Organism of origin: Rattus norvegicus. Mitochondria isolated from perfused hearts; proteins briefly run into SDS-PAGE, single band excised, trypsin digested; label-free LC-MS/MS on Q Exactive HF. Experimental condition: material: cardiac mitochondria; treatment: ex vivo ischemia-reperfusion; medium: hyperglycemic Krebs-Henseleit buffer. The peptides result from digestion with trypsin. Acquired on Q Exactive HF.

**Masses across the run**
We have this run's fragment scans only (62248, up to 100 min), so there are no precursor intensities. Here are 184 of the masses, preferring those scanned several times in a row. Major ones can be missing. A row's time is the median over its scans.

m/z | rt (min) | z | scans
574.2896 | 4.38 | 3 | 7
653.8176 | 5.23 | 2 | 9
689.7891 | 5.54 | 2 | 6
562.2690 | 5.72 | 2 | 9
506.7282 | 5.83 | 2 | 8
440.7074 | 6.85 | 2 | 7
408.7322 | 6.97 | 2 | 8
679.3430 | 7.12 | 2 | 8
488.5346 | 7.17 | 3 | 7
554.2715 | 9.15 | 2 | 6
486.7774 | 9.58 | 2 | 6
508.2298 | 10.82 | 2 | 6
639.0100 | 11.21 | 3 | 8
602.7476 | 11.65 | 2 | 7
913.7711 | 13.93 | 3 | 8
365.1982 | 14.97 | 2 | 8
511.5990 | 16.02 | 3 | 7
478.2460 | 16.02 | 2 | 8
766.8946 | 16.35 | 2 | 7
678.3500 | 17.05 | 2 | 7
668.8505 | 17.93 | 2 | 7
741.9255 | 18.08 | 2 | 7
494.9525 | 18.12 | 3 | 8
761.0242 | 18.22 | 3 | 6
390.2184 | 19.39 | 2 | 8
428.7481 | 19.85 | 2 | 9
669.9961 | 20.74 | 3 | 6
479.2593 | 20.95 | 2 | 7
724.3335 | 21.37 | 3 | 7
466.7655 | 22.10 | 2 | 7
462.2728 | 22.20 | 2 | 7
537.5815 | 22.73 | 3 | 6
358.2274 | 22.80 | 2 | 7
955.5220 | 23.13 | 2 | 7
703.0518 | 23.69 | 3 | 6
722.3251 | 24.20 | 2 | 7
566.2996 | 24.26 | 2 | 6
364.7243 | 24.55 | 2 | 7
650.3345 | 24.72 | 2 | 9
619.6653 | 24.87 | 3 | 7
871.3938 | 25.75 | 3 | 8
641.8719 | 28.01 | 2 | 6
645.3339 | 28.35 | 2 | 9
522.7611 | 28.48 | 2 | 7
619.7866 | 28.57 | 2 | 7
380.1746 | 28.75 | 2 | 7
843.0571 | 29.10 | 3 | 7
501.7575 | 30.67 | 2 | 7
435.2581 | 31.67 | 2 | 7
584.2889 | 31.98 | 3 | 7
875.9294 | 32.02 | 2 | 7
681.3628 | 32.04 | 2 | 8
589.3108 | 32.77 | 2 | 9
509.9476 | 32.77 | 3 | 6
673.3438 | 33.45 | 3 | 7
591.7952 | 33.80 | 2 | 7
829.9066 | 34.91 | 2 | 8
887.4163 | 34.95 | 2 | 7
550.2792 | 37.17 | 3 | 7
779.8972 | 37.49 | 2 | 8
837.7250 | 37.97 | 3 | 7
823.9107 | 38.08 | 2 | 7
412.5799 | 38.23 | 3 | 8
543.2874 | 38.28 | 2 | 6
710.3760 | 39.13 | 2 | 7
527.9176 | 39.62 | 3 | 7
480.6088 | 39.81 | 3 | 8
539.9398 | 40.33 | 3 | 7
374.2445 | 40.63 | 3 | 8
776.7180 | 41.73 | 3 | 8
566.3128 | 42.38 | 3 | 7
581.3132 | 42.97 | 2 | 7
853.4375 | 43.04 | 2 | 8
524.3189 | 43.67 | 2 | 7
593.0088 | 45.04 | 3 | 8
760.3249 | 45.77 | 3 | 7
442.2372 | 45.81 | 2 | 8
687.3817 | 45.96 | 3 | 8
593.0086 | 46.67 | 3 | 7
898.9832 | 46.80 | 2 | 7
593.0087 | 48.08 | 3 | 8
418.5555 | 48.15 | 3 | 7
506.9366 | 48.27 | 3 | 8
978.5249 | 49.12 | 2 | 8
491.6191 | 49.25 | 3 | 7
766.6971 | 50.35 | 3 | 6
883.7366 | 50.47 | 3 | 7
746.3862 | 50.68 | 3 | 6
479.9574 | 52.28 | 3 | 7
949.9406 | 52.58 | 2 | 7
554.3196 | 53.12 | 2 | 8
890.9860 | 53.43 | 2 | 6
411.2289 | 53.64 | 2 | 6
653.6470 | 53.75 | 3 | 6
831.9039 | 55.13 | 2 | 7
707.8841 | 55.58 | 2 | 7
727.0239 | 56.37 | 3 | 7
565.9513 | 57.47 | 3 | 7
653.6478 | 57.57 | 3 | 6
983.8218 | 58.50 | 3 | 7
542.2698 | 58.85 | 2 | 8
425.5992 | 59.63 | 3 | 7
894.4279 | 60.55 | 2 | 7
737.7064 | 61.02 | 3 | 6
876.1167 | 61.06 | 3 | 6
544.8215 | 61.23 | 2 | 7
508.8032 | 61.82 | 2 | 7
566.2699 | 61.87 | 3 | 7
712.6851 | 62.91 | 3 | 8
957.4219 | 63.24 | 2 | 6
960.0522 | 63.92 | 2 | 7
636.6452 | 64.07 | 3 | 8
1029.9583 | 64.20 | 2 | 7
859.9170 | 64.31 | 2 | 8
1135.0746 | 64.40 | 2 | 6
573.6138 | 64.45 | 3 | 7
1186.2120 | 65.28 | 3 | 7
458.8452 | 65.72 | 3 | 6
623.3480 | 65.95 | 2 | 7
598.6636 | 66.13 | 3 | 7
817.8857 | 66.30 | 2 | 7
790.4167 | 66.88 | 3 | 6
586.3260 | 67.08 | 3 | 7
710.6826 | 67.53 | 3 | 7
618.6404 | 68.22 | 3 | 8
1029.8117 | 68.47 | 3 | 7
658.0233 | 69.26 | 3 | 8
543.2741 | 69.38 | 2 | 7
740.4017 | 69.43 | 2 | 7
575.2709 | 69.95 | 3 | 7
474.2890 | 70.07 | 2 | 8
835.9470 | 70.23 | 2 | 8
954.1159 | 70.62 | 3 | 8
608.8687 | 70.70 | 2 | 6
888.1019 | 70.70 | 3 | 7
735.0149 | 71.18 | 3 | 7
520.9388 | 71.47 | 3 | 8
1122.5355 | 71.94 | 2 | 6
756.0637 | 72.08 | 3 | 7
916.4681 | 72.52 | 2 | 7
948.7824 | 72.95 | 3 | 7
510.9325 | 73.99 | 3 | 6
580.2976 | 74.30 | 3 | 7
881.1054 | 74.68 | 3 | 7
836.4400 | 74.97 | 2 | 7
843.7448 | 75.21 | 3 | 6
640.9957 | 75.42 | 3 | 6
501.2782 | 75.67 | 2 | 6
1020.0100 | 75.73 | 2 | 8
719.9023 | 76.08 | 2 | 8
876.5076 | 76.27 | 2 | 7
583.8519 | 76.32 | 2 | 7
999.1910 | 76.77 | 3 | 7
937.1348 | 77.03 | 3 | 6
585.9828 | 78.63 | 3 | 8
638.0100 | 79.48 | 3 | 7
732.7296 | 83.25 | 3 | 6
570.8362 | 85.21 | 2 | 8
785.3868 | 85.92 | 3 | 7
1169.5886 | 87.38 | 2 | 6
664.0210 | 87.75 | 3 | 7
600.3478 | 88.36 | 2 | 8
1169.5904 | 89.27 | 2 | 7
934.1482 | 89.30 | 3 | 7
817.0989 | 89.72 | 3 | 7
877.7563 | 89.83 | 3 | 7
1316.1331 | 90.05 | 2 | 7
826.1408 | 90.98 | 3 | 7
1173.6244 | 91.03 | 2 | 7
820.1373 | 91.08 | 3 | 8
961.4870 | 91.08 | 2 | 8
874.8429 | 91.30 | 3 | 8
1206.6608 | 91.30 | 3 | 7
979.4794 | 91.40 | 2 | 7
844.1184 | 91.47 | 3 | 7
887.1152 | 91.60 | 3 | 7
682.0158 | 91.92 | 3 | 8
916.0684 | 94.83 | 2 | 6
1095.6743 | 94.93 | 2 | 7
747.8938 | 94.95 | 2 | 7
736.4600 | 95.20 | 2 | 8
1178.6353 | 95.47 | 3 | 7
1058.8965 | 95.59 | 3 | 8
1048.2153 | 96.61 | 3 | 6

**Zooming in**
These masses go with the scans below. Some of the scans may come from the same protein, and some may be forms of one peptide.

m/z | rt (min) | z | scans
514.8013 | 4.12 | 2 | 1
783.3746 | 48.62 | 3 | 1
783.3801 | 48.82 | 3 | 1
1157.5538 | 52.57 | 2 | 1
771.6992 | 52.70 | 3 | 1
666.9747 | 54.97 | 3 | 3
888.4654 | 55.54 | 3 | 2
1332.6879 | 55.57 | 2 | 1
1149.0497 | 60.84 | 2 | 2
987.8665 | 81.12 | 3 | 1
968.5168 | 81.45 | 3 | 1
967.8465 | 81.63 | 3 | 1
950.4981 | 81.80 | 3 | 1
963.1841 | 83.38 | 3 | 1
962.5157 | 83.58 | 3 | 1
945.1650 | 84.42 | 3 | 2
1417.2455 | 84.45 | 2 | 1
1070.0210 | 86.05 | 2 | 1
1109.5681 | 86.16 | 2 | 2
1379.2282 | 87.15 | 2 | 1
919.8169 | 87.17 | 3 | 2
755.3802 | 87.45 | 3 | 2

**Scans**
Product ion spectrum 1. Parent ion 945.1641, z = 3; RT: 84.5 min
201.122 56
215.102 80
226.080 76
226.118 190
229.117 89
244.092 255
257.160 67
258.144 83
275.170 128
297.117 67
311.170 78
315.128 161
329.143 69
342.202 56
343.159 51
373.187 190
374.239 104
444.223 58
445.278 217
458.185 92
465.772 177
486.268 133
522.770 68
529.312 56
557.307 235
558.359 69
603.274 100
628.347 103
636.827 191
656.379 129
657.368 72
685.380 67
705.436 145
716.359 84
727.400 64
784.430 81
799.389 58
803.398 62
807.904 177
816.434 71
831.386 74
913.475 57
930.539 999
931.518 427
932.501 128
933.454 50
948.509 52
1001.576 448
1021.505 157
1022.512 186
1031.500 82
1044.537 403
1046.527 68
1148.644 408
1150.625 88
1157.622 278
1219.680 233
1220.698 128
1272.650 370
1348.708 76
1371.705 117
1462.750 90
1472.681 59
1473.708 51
Identified fragments:
275.170  y2 +QK
374.239  y3 +V
445.278  y4 +A
558.359  y5 +L
705.436  y6 +F
930.539  y8 +PQ
465.772  y8²⁺
1001.576  y9 +A
1148.644  y10 +F
1219.680  y11 +A
1348.708  y12 +E
1462.750  y13 +N
685.380  b7
816.434  b8 +M
1044.537  b10 +DL
522.770  b10²⁺
1157.622  b11 +I
1272.650  b12 +D
636.827  b12²⁺
1371.705  b13 +V
807.904  b15²⁺ +NE
257.160  y2-H2O
258.144  y2-NH3
311.170  b4-H2O
799.389  b8-NH3
201.122  int. LS
215.102  int. DV
226.080  int. NE-H2O
226.118  int. PQ
229.117  int. DL
244.092  int. NE
297.117  int. NEA-H2O
315.128  int. NEA
329.143  int. DVN
342.202  int. DLI
343.159  int. VNE
373.187  int. PQF
444.223  int. FAPQ
458.185  int. DVNE
486.268  int. PQFL
557.307  int. PQFLA
656.379  int. PQFLAV
Candidates, best first:
1. AGLSLKDMDLIDVNEAFAPQFLAVQK (confident)

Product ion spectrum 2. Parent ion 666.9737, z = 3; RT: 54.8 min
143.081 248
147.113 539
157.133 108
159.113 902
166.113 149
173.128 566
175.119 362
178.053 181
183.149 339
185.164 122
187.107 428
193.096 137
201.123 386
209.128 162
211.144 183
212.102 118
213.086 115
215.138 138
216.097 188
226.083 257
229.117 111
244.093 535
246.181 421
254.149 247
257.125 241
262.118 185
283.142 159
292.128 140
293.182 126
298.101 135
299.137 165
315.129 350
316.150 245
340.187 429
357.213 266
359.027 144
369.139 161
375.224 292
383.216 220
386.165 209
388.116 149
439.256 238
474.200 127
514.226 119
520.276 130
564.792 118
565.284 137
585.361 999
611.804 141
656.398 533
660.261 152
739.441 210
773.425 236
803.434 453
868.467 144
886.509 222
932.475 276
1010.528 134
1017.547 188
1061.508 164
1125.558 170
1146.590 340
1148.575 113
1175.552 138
Identified fragments:
147.113  y1 +K
246.181  y2 +V
375.224  y3 +E
585.361  y5 +PI
293.182  y5²⁺
656.398  y6 +A
803.434  y7 +M(ox)
932.475  y8 +E
1061.508  y9 +E
1175.552  y10 +N
143.081  b2 +AA
257.125  b3 +N
386.165  b4 +E
514.226  b6 +AG
357.213  y3-H2O
369.139  b4-NH3
660.261  b7-NH3
292.128  int. AGY
315.129  int. ANE
340.187  int. PIE
439.256  int. PIEV
Candidates, best first:
1. AANEAGYFNEEM(ox)APIEVK (confident)

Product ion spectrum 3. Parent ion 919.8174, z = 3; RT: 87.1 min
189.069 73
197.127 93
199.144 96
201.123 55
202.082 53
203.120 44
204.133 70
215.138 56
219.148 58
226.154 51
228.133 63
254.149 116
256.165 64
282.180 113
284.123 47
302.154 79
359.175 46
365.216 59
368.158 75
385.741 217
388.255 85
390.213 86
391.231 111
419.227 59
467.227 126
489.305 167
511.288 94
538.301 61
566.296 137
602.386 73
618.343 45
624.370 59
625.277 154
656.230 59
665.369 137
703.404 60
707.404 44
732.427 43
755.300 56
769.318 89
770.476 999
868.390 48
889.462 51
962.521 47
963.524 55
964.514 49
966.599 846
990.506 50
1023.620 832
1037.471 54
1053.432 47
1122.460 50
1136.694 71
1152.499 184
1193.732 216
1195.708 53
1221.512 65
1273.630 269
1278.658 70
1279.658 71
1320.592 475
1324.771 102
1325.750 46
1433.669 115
Identified fragments:
388.255  y4
489.305  y5 +T
602.386  y6 +I
770.476  y8 +PA
385.741  y8²⁺
966.599  y10 +PV
1023.620  y11 +G
1136.694  y12 +I
1193.732  y13 +G
1324.771  y14 +M
199.144  b2 +VV
256.165  b3 +G
419.227  b4 +Y
566.296  b5 +F
665.369  b6 +V
1037.471  b9 +SGC(nem)
1152.499  b10 +D
1320.592  b12 +PA
1433.669  b13 +I
391.231  a4
538.301  a5
189.069  int. MG
197.127  int. PV
215.138  int. IT
228.133  int. GIG
254.149  int. GPV
282.180  int. PAI
284.123  int. DPA
302.154  int. IMG
359.175  int. MGIG
365.216  int. PVPA
368.158  int. GYF
467.227  int. VGYF
511.288  int. PAITGA
Candidates, best first:
1. VVGYFVSGC(nem)DPAIMGIGPVPAITGALK (confident)

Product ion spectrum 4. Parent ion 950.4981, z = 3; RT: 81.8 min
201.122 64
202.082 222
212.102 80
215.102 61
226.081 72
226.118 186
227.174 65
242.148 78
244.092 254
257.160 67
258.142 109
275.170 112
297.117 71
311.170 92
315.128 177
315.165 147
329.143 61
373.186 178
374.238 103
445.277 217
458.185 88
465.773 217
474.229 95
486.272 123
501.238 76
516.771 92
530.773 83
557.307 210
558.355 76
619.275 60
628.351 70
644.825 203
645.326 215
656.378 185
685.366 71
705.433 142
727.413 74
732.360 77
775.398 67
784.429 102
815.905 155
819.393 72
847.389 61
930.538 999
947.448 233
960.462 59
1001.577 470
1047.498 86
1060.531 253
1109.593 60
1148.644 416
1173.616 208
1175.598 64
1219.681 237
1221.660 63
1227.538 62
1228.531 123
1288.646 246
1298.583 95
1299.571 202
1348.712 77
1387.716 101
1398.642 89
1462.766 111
Relative to scan 1, the neutral mass is about 16.00 Da heavier. Recurring here: that scan's y6, y8, y8²⁺, y9, y10, y11, y12 and y13. Shifted by that mass, divided by the ion's charge: that scan's b10 to 1060.531, b10²⁺ to 530.773, b11 to 1173.616, b12 to 1288.646, b12²⁺ to 644.825.
Identified fragments:
275.170  y2 +QK
374.238  y3 +V
445.277  y4 +A
558.355  y5 +L
705.433  y6 +F
930.538  y8 +PQ
465.773  y8²⁺
1001.577  y9 +A
1148.644  y10 +F
1219.681  y11 +A
1348.712  y12 +E
1462.766  y13 +N
242.148  b3 +AGL
947.448  b9
474.229  b9²⁺
1060.531  b10 +L
530.773  b10²⁺
1173.616  b11 +I
1288.646  b12 +D
644.825  b12²⁺
1387.716  b13 +V
815.905  b15²⁺ +NE
960.462  b18²⁺ +AFA
257.160  y2-H2O
258.142  y2-NH3
311.170  b4-H2O
201.122  int. LS
215.102  int. DV
226.081  int. NE-H2O
226.118  int. PQ
227.174  int. LI
244.092  int. NE
297.117  int. NEA-H2O
315.128  int. NEA
329.143  int. DVN
373.186  int. PQF
458.185  int. DVNE
486.272  int. PQFL
557.307  int. PQFLA
656.378  int. PQFLAV
645.326  b12²⁺ M+1
Candidates, best first:
1. AGLSLKDM(ox)DLIDVNEAFAPQFLAVQK (confident)

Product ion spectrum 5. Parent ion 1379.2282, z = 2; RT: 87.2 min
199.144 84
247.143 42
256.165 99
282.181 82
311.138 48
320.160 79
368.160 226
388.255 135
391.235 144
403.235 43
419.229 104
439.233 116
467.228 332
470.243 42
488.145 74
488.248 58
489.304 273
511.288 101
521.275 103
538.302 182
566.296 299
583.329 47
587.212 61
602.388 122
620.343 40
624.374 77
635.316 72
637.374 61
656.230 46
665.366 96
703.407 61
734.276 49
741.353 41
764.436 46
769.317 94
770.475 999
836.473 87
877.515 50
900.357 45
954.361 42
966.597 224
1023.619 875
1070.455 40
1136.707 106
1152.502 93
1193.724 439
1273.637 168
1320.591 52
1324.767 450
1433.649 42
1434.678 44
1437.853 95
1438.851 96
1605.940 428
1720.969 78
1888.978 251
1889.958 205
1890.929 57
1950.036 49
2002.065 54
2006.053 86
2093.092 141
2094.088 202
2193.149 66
The same neutral mass as scan 3, at another charge and at about the same time. Recurring here: that scan's y5, y6, y8, y10, y11, y12, y13 and y14.
Identified fragments:
388.255  y4
489.304  y5 +T
602.388  y6 +I
770.475  y8 +PA
966.597  y10 +PV
1023.619  y11 +G
1136.707  y12 +I
1193.724  y13 +G
1324.767  y14 +M
1437.853  y15 +I
1605.940  y17 +PA
1720.969  y18 +D
2006.053  y20 +GC(nem)
2093.092  y21 +S
199.144  b2 +VV
256.165  b3 +G
419.229  b4 +Y
566.296  b5 +F
665.366  b6 +V
1152.502  b10
1320.591  b12 +PA
391.235  a4
538.302  a5
637.374  a6
247.143  int. FV
282.181  int. PAI
311.138  int. YF
320.160  int. VGY
368.160  int. GYF
467.228  int. VGYF
470.243  int. PAIMG
488.145  int. SGC(nem)D
511.288  int. PAITGA
583.329  int. PAIMGI
1438.851  y15 M+1
2094.088  y21 M+1
Candidates, best first:
1. VVGYFVSGC(nem)DPAIMGIGPVPAITGALK (confident)

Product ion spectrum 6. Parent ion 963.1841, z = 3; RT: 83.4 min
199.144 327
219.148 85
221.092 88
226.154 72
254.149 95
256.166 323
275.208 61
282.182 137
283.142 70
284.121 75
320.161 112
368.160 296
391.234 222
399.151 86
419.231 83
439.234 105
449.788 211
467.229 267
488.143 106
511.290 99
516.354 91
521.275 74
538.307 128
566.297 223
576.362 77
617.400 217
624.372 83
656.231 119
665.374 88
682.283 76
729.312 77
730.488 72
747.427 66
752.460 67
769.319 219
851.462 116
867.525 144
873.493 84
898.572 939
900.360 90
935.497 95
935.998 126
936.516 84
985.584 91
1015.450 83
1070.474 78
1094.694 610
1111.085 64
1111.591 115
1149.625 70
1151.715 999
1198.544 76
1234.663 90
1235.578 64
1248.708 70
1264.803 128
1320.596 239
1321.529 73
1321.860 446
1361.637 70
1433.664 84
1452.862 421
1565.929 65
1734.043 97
Identified fragments:
275.208  y2 +KK
516.354  y5 +GAL
617.400  y6 +T
730.488  y7 +I
898.572  y9 +PA
449.788  y9²⁺
1094.694  y11 +PV
1151.715  y12 +G
576.362  y12²⁺
1264.803  y13 +I
1452.862  y15 +MG
1565.929  y16 +I
1734.043  y18 +PA
867.525  y18²⁺
1111.085  y22²⁺
199.144  b2 +VV
256.166  b3 +G
419.231  b4 +Y
566.297  b5 +F
665.374  b6 +V
1320.596  b12
1433.664  b13 +I
391.234  a4
221.092  int. GY
254.149  int. GPV
282.182  int. PAI
320.161  int. VGY
368.160  int. GYF
467.229  int. VGYF
488.143  int. SGC(nem)D
511.290  int. PAITGA
1111.591  y22²⁺ M+1
Candidates, best first:
1. VVGYFVSGC(nem)DPAIMGIGPVPAITGALKK as its M+2 isotope (confident)

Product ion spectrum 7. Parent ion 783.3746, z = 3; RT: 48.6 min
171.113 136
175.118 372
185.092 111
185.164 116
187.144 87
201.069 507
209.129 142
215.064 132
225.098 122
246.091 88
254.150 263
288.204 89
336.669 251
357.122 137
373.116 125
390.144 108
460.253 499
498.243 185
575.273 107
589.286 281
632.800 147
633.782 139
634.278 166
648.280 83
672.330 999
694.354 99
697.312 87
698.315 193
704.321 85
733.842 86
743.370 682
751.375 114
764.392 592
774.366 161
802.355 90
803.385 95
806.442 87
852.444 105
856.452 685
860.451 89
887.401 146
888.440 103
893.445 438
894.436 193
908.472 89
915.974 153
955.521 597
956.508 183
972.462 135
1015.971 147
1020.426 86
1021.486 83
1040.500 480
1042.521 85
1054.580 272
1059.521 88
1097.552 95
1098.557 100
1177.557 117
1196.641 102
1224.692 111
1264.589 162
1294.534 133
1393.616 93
Identified fragments:
175.118  y1 +R
460.253  y4 +TSP
575.273  y5 +D
672.330  y6 +P
336.669  y6²⁺
743.370  y7 +A
856.452  y8 +I
955.521  y9 +V
1054.580  y10 +V
1224.692  y12 +GL
860.451  y17²⁺
373.116  b3 +SGC(nem)
1294.534  b12
1393.616  b13 +V
697.312  b13²⁺
803.385  b15²⁺ +VI
915.974  y18-NH3²⁺
171.113  int. GL
185.092  int. SP
357.122  int. C(nem)Q
Candidates, best first:
1. SGC(nem)QQAASEHGLVVIAPDTSPR (probable)

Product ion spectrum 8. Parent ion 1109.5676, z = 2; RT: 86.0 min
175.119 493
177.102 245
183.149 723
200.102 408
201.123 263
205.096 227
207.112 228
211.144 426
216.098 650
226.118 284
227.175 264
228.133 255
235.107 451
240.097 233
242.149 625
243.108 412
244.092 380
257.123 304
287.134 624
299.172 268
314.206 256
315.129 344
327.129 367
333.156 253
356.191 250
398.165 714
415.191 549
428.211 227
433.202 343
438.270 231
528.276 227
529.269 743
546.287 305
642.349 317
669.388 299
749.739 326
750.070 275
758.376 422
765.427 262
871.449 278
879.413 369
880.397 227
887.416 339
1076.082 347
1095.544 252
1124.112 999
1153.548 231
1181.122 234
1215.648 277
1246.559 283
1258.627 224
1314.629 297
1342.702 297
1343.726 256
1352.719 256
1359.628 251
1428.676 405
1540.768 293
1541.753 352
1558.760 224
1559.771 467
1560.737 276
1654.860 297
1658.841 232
Identified fragments:
433.202  y4
546.287  y5 +I
235.107  b2 +YA
1246.559  b13
1359.628  b14 +I
1559.771  b16 +SL
287.134  y3-H2O
415.191  y4-H2O
528.276  y5-H2O
529.269  y5-NH3
642.349  y6-NH3
1428.676  b15-H2O
1541.753  b16-H2O
207.112  a2
216.098  int. GSA
228.133  int. AVG
243.108  int. GGQ
299.172  int. QGI
314.206  int. ISL
356.191  int. IQN
Candidates, best first:
1. YAVGSAC(nem)IGGGQGISLIIQNTA (probable)

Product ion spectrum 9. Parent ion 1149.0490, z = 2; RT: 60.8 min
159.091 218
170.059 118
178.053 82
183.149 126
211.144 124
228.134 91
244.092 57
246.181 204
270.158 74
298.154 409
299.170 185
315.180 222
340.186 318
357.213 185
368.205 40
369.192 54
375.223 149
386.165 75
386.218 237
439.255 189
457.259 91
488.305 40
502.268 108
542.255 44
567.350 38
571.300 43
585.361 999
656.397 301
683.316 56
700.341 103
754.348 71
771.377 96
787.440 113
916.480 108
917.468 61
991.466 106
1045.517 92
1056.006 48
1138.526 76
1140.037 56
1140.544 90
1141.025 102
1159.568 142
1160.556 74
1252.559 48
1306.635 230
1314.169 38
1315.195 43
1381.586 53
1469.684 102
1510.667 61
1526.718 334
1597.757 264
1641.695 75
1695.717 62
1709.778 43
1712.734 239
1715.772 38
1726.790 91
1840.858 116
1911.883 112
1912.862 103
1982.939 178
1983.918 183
Relative to scan 2, this peptide measures about 298.18 Da heavier. Shared peaks include scan 2's y2, y3, y5 and y6.
Identified fragments:
246.181  y2 +VK
375.223  y3 +E
488.305  y4 +I
585.361  y5 +P
656.397  y6 +A
787.440  y7 +M
916.480  y8 +E
1045.517  y9 +E
1159.568  y10 +N
1306.635  y11 +F
1469.684  y12 +Y
1526.718  y13 +G
1597.757  y14 +A
1726.790  y15 +E
1840.858  y16 +N
1911.883  y17 +A
1982.939  y18 +A
1056.006  y19²⁺ +K
315.180  b2 +WK
386.218  b3 +A
457.259  b4 +A
571.300  b5 +N
700.341  b6 +E
771.377  b7 +A
991.466  b9 +GY
1138.526  b10 +F
1252.559  b11 +N
1510.667  b13 +EE
1641.695  b14 +M
1712.734  b15 +A
357.213  y3-H2O
567.350  y5-H2O
1709.778  y15-NH3
298.154  b2-NH3
368.205  b3-H2O
369.192  b3-NH3
683.316  b6-NH3
754.348  b7-NH3
1695.717  b15-NH3
1140.037  prec-H2O²⁺
1140.544  prec-NH3²⁺
183.149  int. PI-CO
211.144  int. PI
244.092  int. NE
340.186  int. PIE
386.165  int. AANE
439.255  int. PIEV
159.091  immonium W
Candidates, best first:
1. WKAANEAGYFNEEMAPIEVK (confident)

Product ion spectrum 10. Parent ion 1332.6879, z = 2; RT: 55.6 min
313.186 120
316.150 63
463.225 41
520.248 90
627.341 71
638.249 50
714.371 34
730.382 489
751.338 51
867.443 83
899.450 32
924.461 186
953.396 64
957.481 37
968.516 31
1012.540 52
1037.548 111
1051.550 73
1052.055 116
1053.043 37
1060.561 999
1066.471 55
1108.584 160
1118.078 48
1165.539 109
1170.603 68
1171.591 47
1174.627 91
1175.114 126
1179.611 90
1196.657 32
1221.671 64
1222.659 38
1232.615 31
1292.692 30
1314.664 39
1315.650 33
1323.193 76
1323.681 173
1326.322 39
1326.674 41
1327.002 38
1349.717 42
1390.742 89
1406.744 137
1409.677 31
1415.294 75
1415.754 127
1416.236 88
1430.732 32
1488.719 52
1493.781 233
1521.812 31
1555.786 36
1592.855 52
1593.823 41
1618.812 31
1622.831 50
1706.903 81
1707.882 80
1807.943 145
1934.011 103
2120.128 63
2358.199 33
Identified fragments:
463.225  y5
520.248  y6 +G
730.382  y8 +PL
867.443  y9 +H
924.461  y10 +G
1037.548  y11 +L
1108.584  y12 +A
1221.671  y13 +I
1292.692  y14 +A
1349.717  y15 +G
1406.744  y16 +G
1493.781  y17 +S
1592.855  y18 +V
1706.903  y19 +N
1807.943  y20 +T
968.516  y21²⁺ +K
2120.128  y23 +PS
1060.561  y23²⁺
1118.078  y24²⁺ +D
1174.627  y25²⁺ +L
316.150  b3 +SLD
957.481  b9
1170.603  b11 +NV
1314.664  b13 +SG
1555.786  b16 +GAI
1934.011  b20
1051.550  y23-H2O²⁺
1052.055  y23-NH3²⁺
1323.193  prec-H2O²⁺
1323.681  prec-NH3²⁺
313.186  int. PSK
627.341  int. PSKTNV
Candidates, best first:
1. SLDLDPSKTNVSGGAIALGHPLGGSGSR as its M+1 isotope (confident)

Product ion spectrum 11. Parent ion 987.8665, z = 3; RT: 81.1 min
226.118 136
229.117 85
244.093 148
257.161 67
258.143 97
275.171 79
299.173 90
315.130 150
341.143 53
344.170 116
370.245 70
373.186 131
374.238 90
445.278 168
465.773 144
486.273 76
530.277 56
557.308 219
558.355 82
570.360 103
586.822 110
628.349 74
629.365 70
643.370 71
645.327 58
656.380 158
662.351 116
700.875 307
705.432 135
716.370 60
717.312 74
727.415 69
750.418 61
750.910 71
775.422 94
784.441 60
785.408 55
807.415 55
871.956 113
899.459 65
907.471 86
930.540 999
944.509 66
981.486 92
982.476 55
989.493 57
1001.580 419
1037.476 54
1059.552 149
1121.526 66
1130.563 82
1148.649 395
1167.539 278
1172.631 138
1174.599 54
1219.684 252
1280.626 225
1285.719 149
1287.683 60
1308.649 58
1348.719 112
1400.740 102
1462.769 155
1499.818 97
Compared with scan 1, the neutral mass is about 128.11 Da heavier. Recurring here: that scan's y6, y8, y8²⁺, y9, y10, y11, y12 and y13. Shifted by that mass, divided by the ion's charge: that scan's b10 to 1172.631 (b11 here), b10²⁺ to 586.822 (b11²⁺ here), b11 to 1285.719 (b12 here), b12 to 1400.740 (b13 here), b12²⁺ to 700.875 (b13²⁺ here).
Identified fragments:
275.171  y2 +QK
374.238  y3 +V
445.278  y4 +A
558.355  y5 +L
705.432  y6 +F
930.540  y8 +PQ
465.773  y8²⁺
1001.580  y9 +A
1148.649  y10 +F
1219.684  y11 +A
1348.719  y12 +E
1462.769  y13 +N
257.161  b3 +KAG
370.245  b4 +L
570.360  b6 +SL
1059.552  b10
530.277  b10²⁺
1172.631  b11 +L
586.822  b11²⁺
1285.719  b12 +I
643.370  b12²⁺
1400.740  b13 +D
700.875  b13²⁺
1499.818  b14 +V
750.418  b14²⁺
871.956  b16²⁺ +NE
907.471  b17²⁺ +A
258.143  y2-NH3
1287.683  y23-H2O²⁺
226.118  int. PQ
229.117  int. DL
244.093  int. NE
299.173  int. AVQ
315.130  int. NEA
373.186  int. PQF
486.273  int. PQFL
557.308  int. PQFLA
656.380  int. PQFLAV
Candidates, best first:
1. KAGLSLKDMDLIDVNEAFAPQFLAVQK (confident)

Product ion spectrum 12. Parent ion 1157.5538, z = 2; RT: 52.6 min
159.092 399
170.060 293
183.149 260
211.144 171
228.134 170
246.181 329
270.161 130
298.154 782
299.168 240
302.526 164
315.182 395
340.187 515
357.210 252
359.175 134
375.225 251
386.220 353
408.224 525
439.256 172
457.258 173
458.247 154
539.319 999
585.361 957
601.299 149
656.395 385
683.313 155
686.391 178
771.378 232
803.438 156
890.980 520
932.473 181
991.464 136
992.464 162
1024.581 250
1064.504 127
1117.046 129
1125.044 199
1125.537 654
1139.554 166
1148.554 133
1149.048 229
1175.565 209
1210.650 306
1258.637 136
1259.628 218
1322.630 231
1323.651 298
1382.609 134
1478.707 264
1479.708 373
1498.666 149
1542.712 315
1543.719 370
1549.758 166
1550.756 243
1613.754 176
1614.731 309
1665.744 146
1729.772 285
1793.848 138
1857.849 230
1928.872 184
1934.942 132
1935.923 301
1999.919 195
Identified fragments:
246.181  y2 +VK
375.225  y3 +E
585.361  y5 +PI
656.395  y6 +A
803.438  y7 +M(ox)
932.473  y8 +E
1175.565  y10 +NE
1322.630  y11 +F
1542.712  y13 +GY
1613.754  y14 +A
315.182  b2 +WK
386.220  b3 +A
457.258  b4 +A
771.378  b7 +NEA
991.464  b9 +GY
357.210  y3-H2O
1258.637  y11-CH4SO
1549.758  y14-CH4SO
298.154  b2-NH3
683.313  b6-NH3
1125.044  prec-CH4SO²⁺
340.187  int. PIE
439.256  int. PIEV
159.092  immonium W
992.464  b9 M+1
1125.537  prec-CH4SO²⁺ M+1
1543.719  y13 M+1
1550.756  y14-CH4SO M+1
Candidates, best first:
1. WKAANEAGYFNEEM(ox)APIEVK as its M+1 isotope (probable)
2. WKAAN(deam)EAGYFNEEM(ox)APIEVK (unlikely)
A deamidated peptide is hard to tell from a heavier isotope of the unmodified one.

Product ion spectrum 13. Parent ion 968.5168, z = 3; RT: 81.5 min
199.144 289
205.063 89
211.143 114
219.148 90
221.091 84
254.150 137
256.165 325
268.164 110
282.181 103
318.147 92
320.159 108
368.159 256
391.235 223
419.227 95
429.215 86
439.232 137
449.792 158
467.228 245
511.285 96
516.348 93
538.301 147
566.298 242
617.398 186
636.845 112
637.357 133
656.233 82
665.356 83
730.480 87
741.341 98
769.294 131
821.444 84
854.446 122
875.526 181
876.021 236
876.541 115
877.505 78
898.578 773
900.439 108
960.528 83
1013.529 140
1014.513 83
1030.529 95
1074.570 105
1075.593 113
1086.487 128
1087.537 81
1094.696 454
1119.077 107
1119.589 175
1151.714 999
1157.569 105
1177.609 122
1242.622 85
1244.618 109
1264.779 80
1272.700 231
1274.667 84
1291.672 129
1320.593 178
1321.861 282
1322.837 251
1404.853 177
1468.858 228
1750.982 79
Identified fragments:
516.348  y5
617.398  y6 +T
730.480  y7 +I
898.578  y9 +PA
449.792  y9²⁺
1094.696  y11 +PV
1151.714  y12 +G
1264.779  y13 +I
1468.858  y15 +M(ox)G
875.526  y18²⁺ +PAI
1119.077  y22²⁺
199.144  b2 +VV
256.165  b3 +G
419.227  b4 +Y
566.298  b5 +F
665.356  b6 +V
1320.593  b12
1404.853  y15-CH4SO
391.235  a4
538.301  a5
205.063  int. M(ox)G
221.091  int. GY
254.150  int. GPV
268.164  int. IGP
282.181  int. PAI
318.147  int. IM(ox)G
320.159  int. VGY
368.159  int. GYF
429.215  int. PAIM(ox)
467.228  int. VGYF
511.285  int. PAITGA
876.021  y18²⁺ M+1
Candidates, best first:
1. VVGYFVSGC(nem)DPAIM(ox)GIGPVPAITGALKK as its M+2 isotope (confident)

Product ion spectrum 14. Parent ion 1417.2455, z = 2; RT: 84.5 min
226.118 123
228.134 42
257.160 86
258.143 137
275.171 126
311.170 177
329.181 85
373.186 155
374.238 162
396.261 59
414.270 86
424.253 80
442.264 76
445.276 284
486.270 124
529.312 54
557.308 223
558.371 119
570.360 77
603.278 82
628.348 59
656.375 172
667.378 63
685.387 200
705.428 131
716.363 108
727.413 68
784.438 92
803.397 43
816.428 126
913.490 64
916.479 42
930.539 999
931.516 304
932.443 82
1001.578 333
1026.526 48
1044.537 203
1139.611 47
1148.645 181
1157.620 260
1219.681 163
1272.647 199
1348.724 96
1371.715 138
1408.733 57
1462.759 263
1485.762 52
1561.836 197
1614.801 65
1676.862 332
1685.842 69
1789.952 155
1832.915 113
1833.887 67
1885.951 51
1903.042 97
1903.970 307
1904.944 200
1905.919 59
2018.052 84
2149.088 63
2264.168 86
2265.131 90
Same neutral mass as scan 1, at another charge and at about the same time. Recurring here: that scan's y4, y6, y8, y9, y10, y11, y12 and y13.
Identified fragments:
275.171  y2 +QK
374.238  y3 +V
445.276  y4 +A
705.428  y6 +FL
930.539  y8 +PQ
1001.578  y9 +A
1148.645  y10 +F
1219.681  y11 +A
1348.724  y12 +E
1462.759  y13 +N
1561.836  y14 +V
1676.862  y15 +D
1789.952  y16 +I
1903.042  y17 +L
2018.052  y18 +D
2149.088  y19 +M
329.181  b4
442.264  b5 +L
570.360  b6 +K
685.387  b7 +D
816.428  b8 +M
1044.537  b10 +DL
1157.620  b11 +I
1272.647  b12 +D
1371.715  b13 +V
1485.762  b14 +N
1614.801  b15 +E
1685.842  b16 +A
1832.915  b17 +F
257.160  y2-H2O
258.143  y2-NH3
311.170  b4-H2O
424.253  b5-H2O
667.378  b7-H2O
1026.526  b10-H2O
1139.611  b11-H2O
414.270  a5
1408.733  prec-NH3²⁺
226.118  int. PQ
228.134  int. VQ
373.186  int. PQF
486.270  int. PQFL
557.308  int. PQFLA
656.375  int. PQFLAV
Candidates, best first:
1. AGLSLKDMDLIDVNEAFAPQFLAVQK (confident)

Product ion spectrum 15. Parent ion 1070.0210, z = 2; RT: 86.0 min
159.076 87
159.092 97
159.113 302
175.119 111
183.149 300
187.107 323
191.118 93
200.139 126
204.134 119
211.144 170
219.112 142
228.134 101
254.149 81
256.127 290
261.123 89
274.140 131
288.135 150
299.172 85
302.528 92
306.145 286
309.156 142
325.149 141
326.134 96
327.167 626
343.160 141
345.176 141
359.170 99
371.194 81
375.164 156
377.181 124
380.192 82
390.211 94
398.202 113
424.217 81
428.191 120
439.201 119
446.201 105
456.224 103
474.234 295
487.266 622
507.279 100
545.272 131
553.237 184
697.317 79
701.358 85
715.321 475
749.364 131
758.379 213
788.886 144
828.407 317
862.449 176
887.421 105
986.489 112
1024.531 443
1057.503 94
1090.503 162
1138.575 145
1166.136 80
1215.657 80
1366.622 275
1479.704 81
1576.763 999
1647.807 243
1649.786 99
Identified fragments:
204.134  y2 +GK
390.211  y3 +W
487.266  y4 +P
715.321  y5 +C(nem)
828.407  y6 +L
1024.531  y8 +PV
1138.575  y9 +N
1366.622  y10 +C(nem)
1479.704  y11 +I
1576.763  y12 +P
788.886  y12²⁺
1647.807  y13 +A
187.107  b2 +SV
274.140  b3 +S
345.176  b4 +A
256.127  b3-H2O
327.167  b4-H2O
474.234  b5-H2O
545.272  b6-H2O
159.113  a2
159.076  int. SA
183.149  int. PI-CO
191.118  int. AF-CO
211.144  int. PI
219.112  int. AF
288.135  int. SAF-H2O
306.145  int. SAF
377.181  int. SAFA
439.201  int. PIC(nem)
749.364  int. PIC(nem)NPV
159.092  immonium W
Candidates, best first:
1. SVSAFAPIC(nem)NPVLC(nem)PWGK (confident)

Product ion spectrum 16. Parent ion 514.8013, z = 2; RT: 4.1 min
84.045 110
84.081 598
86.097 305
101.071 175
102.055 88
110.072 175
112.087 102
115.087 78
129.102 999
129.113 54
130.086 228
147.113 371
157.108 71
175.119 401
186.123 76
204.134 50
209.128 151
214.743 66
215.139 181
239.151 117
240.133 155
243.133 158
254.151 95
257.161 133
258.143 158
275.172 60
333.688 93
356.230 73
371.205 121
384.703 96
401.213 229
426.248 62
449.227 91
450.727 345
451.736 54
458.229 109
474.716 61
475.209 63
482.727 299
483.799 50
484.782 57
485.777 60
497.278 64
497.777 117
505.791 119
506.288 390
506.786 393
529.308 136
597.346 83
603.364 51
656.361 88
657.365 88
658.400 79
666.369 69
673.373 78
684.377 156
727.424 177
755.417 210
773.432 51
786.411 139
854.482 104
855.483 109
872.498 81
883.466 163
Identified fragments:
147.113  y1 +K
204.134  y2 +G
275.172  y3 +A
872.498  y9
129.102  y1-H2O
130.086  y1-NH3
186.123  y2-H2O
257.161  y3-H2O
258.143  y3-NH3
854.482  y9-H2O
855.483  y9-NH3
129.113  a1
505.791  prec-H2O²⁺
506.288  prec-NH3²⁺
84.081  immonium K-NH3
112.087  immonium R-NH3
506.786  prec-NH3²⁺ M+1
Candidates, best first:
1. RTARPATAGK (likely)

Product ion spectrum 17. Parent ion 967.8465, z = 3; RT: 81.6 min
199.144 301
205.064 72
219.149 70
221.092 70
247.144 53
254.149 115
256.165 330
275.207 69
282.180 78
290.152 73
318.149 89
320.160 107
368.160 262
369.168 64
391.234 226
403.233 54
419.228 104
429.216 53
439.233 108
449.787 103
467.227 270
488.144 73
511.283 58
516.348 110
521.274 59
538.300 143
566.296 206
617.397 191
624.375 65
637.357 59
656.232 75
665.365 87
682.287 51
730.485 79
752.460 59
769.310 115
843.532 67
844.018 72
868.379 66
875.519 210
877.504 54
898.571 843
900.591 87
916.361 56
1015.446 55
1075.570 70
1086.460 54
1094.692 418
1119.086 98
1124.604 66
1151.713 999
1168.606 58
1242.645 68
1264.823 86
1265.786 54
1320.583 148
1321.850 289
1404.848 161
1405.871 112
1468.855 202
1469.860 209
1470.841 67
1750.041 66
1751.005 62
Relative to scan 5, the neutral mass is about 144.08 Da heavier. The peaks in common include scan 5's b2, b3, b4, b5, b6 and b12. Moved by the same mass: that scan's y14 to 1468.855 (y15 here), y17 to 1750.041 (y18 here).
Identified fragments:
275.207  y2 +KK
516.348  y5 +GAL
617.397  y6 +T
730.485  y7 +I
898.571  y9 +PA
449.787  y9²⁺
1094.692  y11 +PV
1151.713  y12 +G
1468.855  y15 +M(ox)GI
1750.041  y18 +PAI
875.519  y18²⁺
1075.570  y21²⁺ +GC(nem)D
1119.086  y22²⁺ +S
199.144  b2 +VV
256.165  b3 +G
419.228  b4 +Y
566.296  b5 +F
665.365  b6 +V
1320.583  b12
1404.848  y15-CH4SO
391.234  a4
538.300  a5
205.064  int. M(ox)G
219.149  int. FV-CO
221.092  int. GY
247.144  int. FV
254.149  int. GPV
282.180  int. PAI
318.149  int. IM(ox)G
320.160  int. VGY
368.160  int. GYF
429.216  int. PAIM(ox)
467.227  int. VGYF
488.144  int. SGC(nem)D
511.283  int. PAITGA
1469.860  y15 M+1
Candidates, best first:
1. VVGYFVSGC(nem)DPAIM(ox)GIGPVPAITGALKK (confident)

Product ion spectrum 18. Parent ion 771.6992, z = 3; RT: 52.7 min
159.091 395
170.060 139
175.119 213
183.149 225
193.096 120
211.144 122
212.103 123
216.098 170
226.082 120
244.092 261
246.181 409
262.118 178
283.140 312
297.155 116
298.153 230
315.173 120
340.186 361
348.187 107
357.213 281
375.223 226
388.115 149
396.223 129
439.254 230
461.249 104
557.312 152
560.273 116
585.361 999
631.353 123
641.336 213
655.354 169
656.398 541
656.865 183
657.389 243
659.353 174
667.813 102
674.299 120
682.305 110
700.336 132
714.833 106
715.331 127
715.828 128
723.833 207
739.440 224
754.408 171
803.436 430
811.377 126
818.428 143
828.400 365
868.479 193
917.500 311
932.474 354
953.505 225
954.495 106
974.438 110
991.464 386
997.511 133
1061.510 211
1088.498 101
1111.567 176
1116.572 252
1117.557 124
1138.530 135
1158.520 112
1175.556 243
Relative to scan 9, the neutral mass is about 15.99 Da heavier. Shared peaks include that scan's b6, b9, b10, y2, y3, y5 and y6. Shifted by that mass: that scan's y7 to 803.436, y8 to 932.474, y9 to 1061.510, y10 to 1175.556.
Identified fragments:
246.181  y2 +VK
375.223  y3 +E
585.361  y5 +PI
656.398  y6 +A
803.436  y7 +M(ox)
932.474  y8 +E
1061.510  y9 +E
1175.556  y10 +N
700.336  b6
828.400  b8 +AG
991.464  b9 +Y
1138.530  b10 +F
357.213  y3-H2O
868.479  y8-CH4SO
1111.567  y10-CH4SO
1158.520  y10-NH3
298.153  b2-NH3
811.377  b8-NH3
974.438  b9-NH3
682.305  b12-H2O²⁺
183.149  int. PI-CO
211.144  int. PI
216.098  int. NE-CO
226.082  int. NE-H2O
244.092  int. NE
262.118  int. FN
340.186  int. PIE
439.254  int. PIEV
159.091  immonium W
Candidates, best first:
1. WKAANEAGYFNEEM(ox)APIEVK (confident)

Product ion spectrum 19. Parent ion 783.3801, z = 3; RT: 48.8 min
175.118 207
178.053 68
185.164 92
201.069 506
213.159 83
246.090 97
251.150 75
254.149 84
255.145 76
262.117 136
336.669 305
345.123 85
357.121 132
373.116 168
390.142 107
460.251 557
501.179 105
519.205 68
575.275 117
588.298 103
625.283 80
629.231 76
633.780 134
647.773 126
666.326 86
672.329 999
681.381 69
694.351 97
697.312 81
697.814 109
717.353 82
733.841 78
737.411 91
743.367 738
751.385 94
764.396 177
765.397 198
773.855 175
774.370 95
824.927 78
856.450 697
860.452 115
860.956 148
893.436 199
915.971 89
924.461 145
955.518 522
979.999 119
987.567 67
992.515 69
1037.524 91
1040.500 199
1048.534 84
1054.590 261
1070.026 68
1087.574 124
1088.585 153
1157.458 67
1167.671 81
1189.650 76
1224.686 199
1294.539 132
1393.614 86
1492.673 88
Same precursor as scan 7 and at about the same time. The peaks in common include that scan's y6, y6²⁺, y7, y8, y9, y10, y12 and y17²⁺.
Identified fragments:
175.118  y1 +R
460.251  y4 +TSP
575.275  y5 +D
672.329  y6 +P
336.669  y6²⁺
743.367  y7 +A
856.450  y8 +I
955.518  y9 +V
1054.590  y10 +V
1167.671  y11 +L
1224.686  y12 +G
681.381  y13²⁺ +H
824.927  y16²⁺ +ASE
860.452  y17²⁺ +A
373.116  b3 +SGC(nem)
501.179  b4 +Q
629.231  b5 +Q
1294.539  b12
647.773  b12²⁺
1393.614  b13 +V
697.312  b13²⁺
1492.673  b14 +V
255.145  y2-NH3
915.971  y18-NH3²⁺
979.999  y19-NH3²⁺
345.123  a3
185.164  int. LV-CO
213.159  int. LV
357.121  int. C(nem)Q
697.814  b13²⁺ M+1
860.956  y17²⁺ M+1
Candidates, best first:
1. SGC(nem)QQAASEHGLVVIAPDTSPR (confident)

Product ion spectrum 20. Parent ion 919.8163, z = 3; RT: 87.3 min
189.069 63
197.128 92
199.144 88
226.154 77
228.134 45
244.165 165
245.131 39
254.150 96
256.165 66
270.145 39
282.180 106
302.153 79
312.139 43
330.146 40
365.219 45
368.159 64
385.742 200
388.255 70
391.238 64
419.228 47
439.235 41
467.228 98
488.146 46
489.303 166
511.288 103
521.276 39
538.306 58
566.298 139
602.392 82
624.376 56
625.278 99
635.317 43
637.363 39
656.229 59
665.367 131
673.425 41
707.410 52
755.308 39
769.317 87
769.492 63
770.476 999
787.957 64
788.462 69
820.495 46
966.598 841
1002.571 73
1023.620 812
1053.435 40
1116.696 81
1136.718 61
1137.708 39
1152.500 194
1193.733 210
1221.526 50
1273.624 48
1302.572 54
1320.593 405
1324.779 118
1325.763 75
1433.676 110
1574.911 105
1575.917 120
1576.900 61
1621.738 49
Same precursor as scan 3 and at about the same time. Shared peaks include that scan's y4, y5, y6, y8, y8²⁺, y10, y11 and y13.
Identified fragments:
388.255  y4
489.303  y5 +T
602.392  y6 +I
673.425  y7 +A
770.476  y8 +P
385.742  y8²⁺
966.598  y10 +PV
1023.620  y11 +G
1193.733  y13 +GI
199.144  b2 +VV
256.165  b3 +G
419.228  b4 +Y
566.298  b5 +F
665.367  b6 +V
1152.500  b10
1320.593  b12 +PA
1433.676  b13 +I
1621.738  b15 +MG
1302.572  b12-H2O
538.306  a5
189.069  int. MG
197.128  int. PV
228.134  int. GIG
245.131  int. IM
254.150  int. GPV
282.180  int. PAI
302.153  int. IMG
365.219  int. PVPA
368.159  int. GYF
467.228  int. VGYF
488.146  int. SGC(nem)D
511.288  int. PAITGA
Candidates, best first:
1. VVGYFVSGC(nem)DPAIMGIGPVPAITGALK (confident)

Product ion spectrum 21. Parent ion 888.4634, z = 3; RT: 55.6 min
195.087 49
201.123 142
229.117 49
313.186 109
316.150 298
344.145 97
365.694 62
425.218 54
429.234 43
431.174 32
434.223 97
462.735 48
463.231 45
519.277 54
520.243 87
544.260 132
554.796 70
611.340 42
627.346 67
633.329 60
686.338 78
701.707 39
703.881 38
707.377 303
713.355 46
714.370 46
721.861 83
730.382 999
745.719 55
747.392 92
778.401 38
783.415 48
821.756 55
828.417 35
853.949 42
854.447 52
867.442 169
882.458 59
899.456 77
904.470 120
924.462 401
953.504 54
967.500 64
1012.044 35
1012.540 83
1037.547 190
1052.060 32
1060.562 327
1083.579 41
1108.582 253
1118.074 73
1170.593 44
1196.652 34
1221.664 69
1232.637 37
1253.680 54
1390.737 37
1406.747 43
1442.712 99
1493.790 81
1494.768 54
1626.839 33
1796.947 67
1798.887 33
Identified fragments:
520.243  y6
633.329  y7 +L
730.382  y8 +P
365.694  y8²⁺
867.442  y9 +H
434.223  y9²⁺
924.462  y10 +G
462.735  y10²⁺
1037.547  y11 +L
519.277  y11²⁺
1108.582  y12 +A
554.796  y12²⁺
1221.664  y13 +I
611.340  y13²⁺
1406.747  y16 +GGA
703.881  y16²⁺
1493.790  y17 +S
747.392  y17²⁺
853.949  y19²⁺ +NV
904.470  y20²⁺ +T
1012.044  y22²⁺ +SK
1060.562  y23²⁺ +P
1118.074  y24²⁺ +D
783.415  y25³⁺ +L
821.756  y26³⁺ +D
201.123  b2 +SL
316.150  b3 +D
429.234  b4 +L
544.260  b5 +D
1170.593  b11
686.338  b14²⁺ +SGG
1442.712  b15 +A
721.861  b15²⁺
778.401  b16²⁺ +I
1626.839  b17 +A
1796.947  b19 +LG
967.500  b20²⁺ +H
713.355  y8-NH3
425.218  y9-H2O²⁺
882.458  prec-H2O³⁺
195.087  int. GH
229.117  int. LD
313.186  int. PSK
344.145  int. DLD
627.346  int. PSKTNV
854.447  y19²⁺ M+1
1012.540  y22²⁺ M+1
Candidates, best first:
1. SLDLDPSKTNVSGGAIALGHPLGGSGSR (confident)

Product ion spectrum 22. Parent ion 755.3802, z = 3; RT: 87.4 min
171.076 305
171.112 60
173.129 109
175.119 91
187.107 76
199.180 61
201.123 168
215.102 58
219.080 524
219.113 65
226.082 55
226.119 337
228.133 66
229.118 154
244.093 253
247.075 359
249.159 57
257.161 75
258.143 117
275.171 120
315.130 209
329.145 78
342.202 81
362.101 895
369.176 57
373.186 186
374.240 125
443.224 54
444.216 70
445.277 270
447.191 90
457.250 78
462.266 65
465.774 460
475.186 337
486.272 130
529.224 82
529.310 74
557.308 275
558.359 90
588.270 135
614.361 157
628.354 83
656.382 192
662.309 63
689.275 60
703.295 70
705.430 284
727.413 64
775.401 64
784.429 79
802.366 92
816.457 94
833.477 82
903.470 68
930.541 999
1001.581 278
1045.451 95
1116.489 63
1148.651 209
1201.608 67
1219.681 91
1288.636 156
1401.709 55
Relative to scan 1, the neutral mass is about 569.35 Da lighter. The peaks in common include that scan's y4, y5, y6, y8, y8²⁺, y9, y10 and y11. Shifted by that mass: that scan's b8 to 247.075 (b2 here), b10 to 475.186 (b4 here), b11 to 588.270 (b5 here), b12 to 703.295 (b6 here), b13 to 802.366 (b7 here).
Identified fragments:
275.171  y2 +QK
374.240  y3 +V
445.277  y4 +A
558.359  y5 +L
705.430  y6 +F
930.541  y8 +PQ
465.774  y8²⁺
1001.581  y9 +A
1148.651  y10 +F
1219.681  y11 +A
247.075  b2 +DM
362.101  b3 +D
475.186  b4 +L
588.270  b5 +I
703.295  b6 +D
802.366  b7 +V
1045.451  b9 +NE
1116.489  b10 +A
257.161  y2-H2O
258.143  y2-NH3
816.457  y7-NH3
219.080  a2
447.191  a4
171.112  int. AV
187.107  int. DV-CO
201.123  int. DL-CO
215.102  int. DV
219.113  int. AF
226.082  int. NE-H2O
226.119  int. PQ
228.133  int. VQ
229.118  int. DL
244.093  int. NE
315.130  int. NEA
329.145  int. DVN
342.202  int. DLI
373.186  int. PQF
486.272  int. PQFL
557.308  int. PQFLA
Candidates, best first:
1. DMDLIDVNEAFAPQFLAVQK (confident)

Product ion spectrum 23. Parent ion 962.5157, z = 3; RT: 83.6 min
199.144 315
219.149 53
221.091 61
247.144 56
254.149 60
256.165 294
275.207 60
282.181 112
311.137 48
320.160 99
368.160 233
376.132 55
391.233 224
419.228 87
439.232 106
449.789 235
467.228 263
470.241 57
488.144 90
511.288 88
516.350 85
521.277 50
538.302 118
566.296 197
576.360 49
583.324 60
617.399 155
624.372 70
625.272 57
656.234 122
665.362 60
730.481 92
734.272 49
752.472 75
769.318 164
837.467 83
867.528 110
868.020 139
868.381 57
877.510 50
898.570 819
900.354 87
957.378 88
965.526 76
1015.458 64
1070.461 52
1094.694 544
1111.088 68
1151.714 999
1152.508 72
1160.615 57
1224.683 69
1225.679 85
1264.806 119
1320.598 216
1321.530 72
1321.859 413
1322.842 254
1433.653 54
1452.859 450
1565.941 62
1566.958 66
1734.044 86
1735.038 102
Relative to scan 17, the neutral mass is about 15.99 Da lighter. Shared peaks include scan 17's y2, y5, y6, y7, y9, y9²⁺, y11 and y12. Moved by the same mass, divided by the ion's charge: scan 17's y15 to 1452.859, y18 to 1734.044, y22²⁺ to 1111.088.
Identified fragments:
275.207  y2 +KK
516.350  y5 +GAL
617.399  y6 +T
730.481  y7 +I
898.570  y9 +PA
449.789  y9²⁺
1094.694  y11 +PV
1151.714  y12 +G
576.360  y12²⁺
1264.806  y13 +I
1452.859  y15 +MG
1565.941  y16 +I
1734.044  y18 +PA
1111.088  y22²⁺
1160.615  y23²⁺ +V
199.144  b2 +VV
256.165  b3 +G
419.228  b4 +Y
566.296  b5 +F
665.362  b6 +V
1152.508  b10
1320.598  b12 +PA
391.233  a4
538.302  a5
219.149  int. FV-CO
221.091  int. GY
247.144  int. FV
254.149  int. GPV
282.181  int. PAI
311.137  int. YF
320.160  int. VGY
368.160  int. GYF
467.228  int. VGYF
470.241  int. PAIMG
488.144  int. SGC(nem)D
511.288  int. PAITGA
583.324  int. PAIMGI
1566.958  y16 M+1
1735.038  y18 M+1
Candidates, best first:
1. VVGYFVSGC(nem)DPAIMGIGPVPAITGALKK (confident)

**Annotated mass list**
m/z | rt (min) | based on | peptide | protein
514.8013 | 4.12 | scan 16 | RTARPATAGK (uncertain) | -
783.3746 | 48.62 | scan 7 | SGC(nem)QQAASEHGLVVIAPDTSPR | Esd
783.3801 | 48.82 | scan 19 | SGC(nem)QQAASEHGLVVIAPDTSPR | Esd
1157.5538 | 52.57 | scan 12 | WKAANEAGYFNEEM(ox)APIEVK as its M+1 isotope | Acaa2
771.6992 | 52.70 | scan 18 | WKAANEAGYFNEEM(ox)APIEVK | Acaa2
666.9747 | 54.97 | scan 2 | AANEAGYFNEEM(ox)APIEVK | Acaa2
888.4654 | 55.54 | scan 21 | SLDLDPSKTNVSGGAIALGHPLGGSGSR | Acaa2
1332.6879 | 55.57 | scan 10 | SLDLDPSKTNVSGGAIALGHPLGGSGSR as its M+1 isotope | Acaa2
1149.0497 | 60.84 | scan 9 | WKAANEAGYFNEEMAPIEVK | Acaa2
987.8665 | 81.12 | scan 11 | KAGLSLKDMDLIDVNEAFAPQFLAVQK | Acaa2
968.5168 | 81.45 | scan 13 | VVGYFVSGC(nem)DPAIM(ox)GIGPVPAITGALKK as its M+2 isotope | Acaa2
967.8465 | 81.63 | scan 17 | VVGYFVSGC(nem)DPAIM(ox)GIGPVPAITGALKK | Acaa2
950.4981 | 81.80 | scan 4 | AGLSLKDM(ox)DLIDVNEAFAPQFLAVQK | Acaa2
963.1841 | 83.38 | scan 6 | VVGYFVSGC(nem)DPAIMGIGPVPAITGALKK as its M+2 isotope | Acaa2
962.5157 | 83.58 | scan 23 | VVGYFVSGC(nem)DPAIMGIGPVPAITGALKK | Acaa2
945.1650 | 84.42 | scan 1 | AGLSLKDMDLIDVNEAFAPQFLAVQK | Acaa2
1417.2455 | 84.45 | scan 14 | AGLSLKDMDLIDVNEAFAPQFLAVQK | Acaa2
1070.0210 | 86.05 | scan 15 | SVSAFAPIC(nem)NPVLC(nem)PWGK | Esd
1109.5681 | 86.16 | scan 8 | YAVGSAC(nem)IGGGQGISLIIQNTA | Acaa2
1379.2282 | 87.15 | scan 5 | VVGYFVSGC(nem)DPAIMGIGPVPAITGALK | Acaa2
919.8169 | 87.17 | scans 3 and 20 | VVGYFVSGC(nem)DPAIMGIGPVPAITGALK | Acaa2
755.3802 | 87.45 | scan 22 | DMDLIDVNEAFAPQFLAVQK | Acaa2

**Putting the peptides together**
- Scans 1, 2, 3, 4, 5, 6, 8, 9, 10, 11, 12, 13, 14, 17, 18, 20, 21, 22 and 23: 9 peptides of 3-ketoacyl-CoA thiolase, mitochondrial (Acaa2, P13437). These scans cover residues 190-209, 279-360 and 376-397 of its 397 residues.
- Scans 7, 15 and 19: 2 peptides of S-formylglutathione hydrolase (Esd, B0BNE5). These scans cover residues 65-86 and 168-185 of its 282 residues.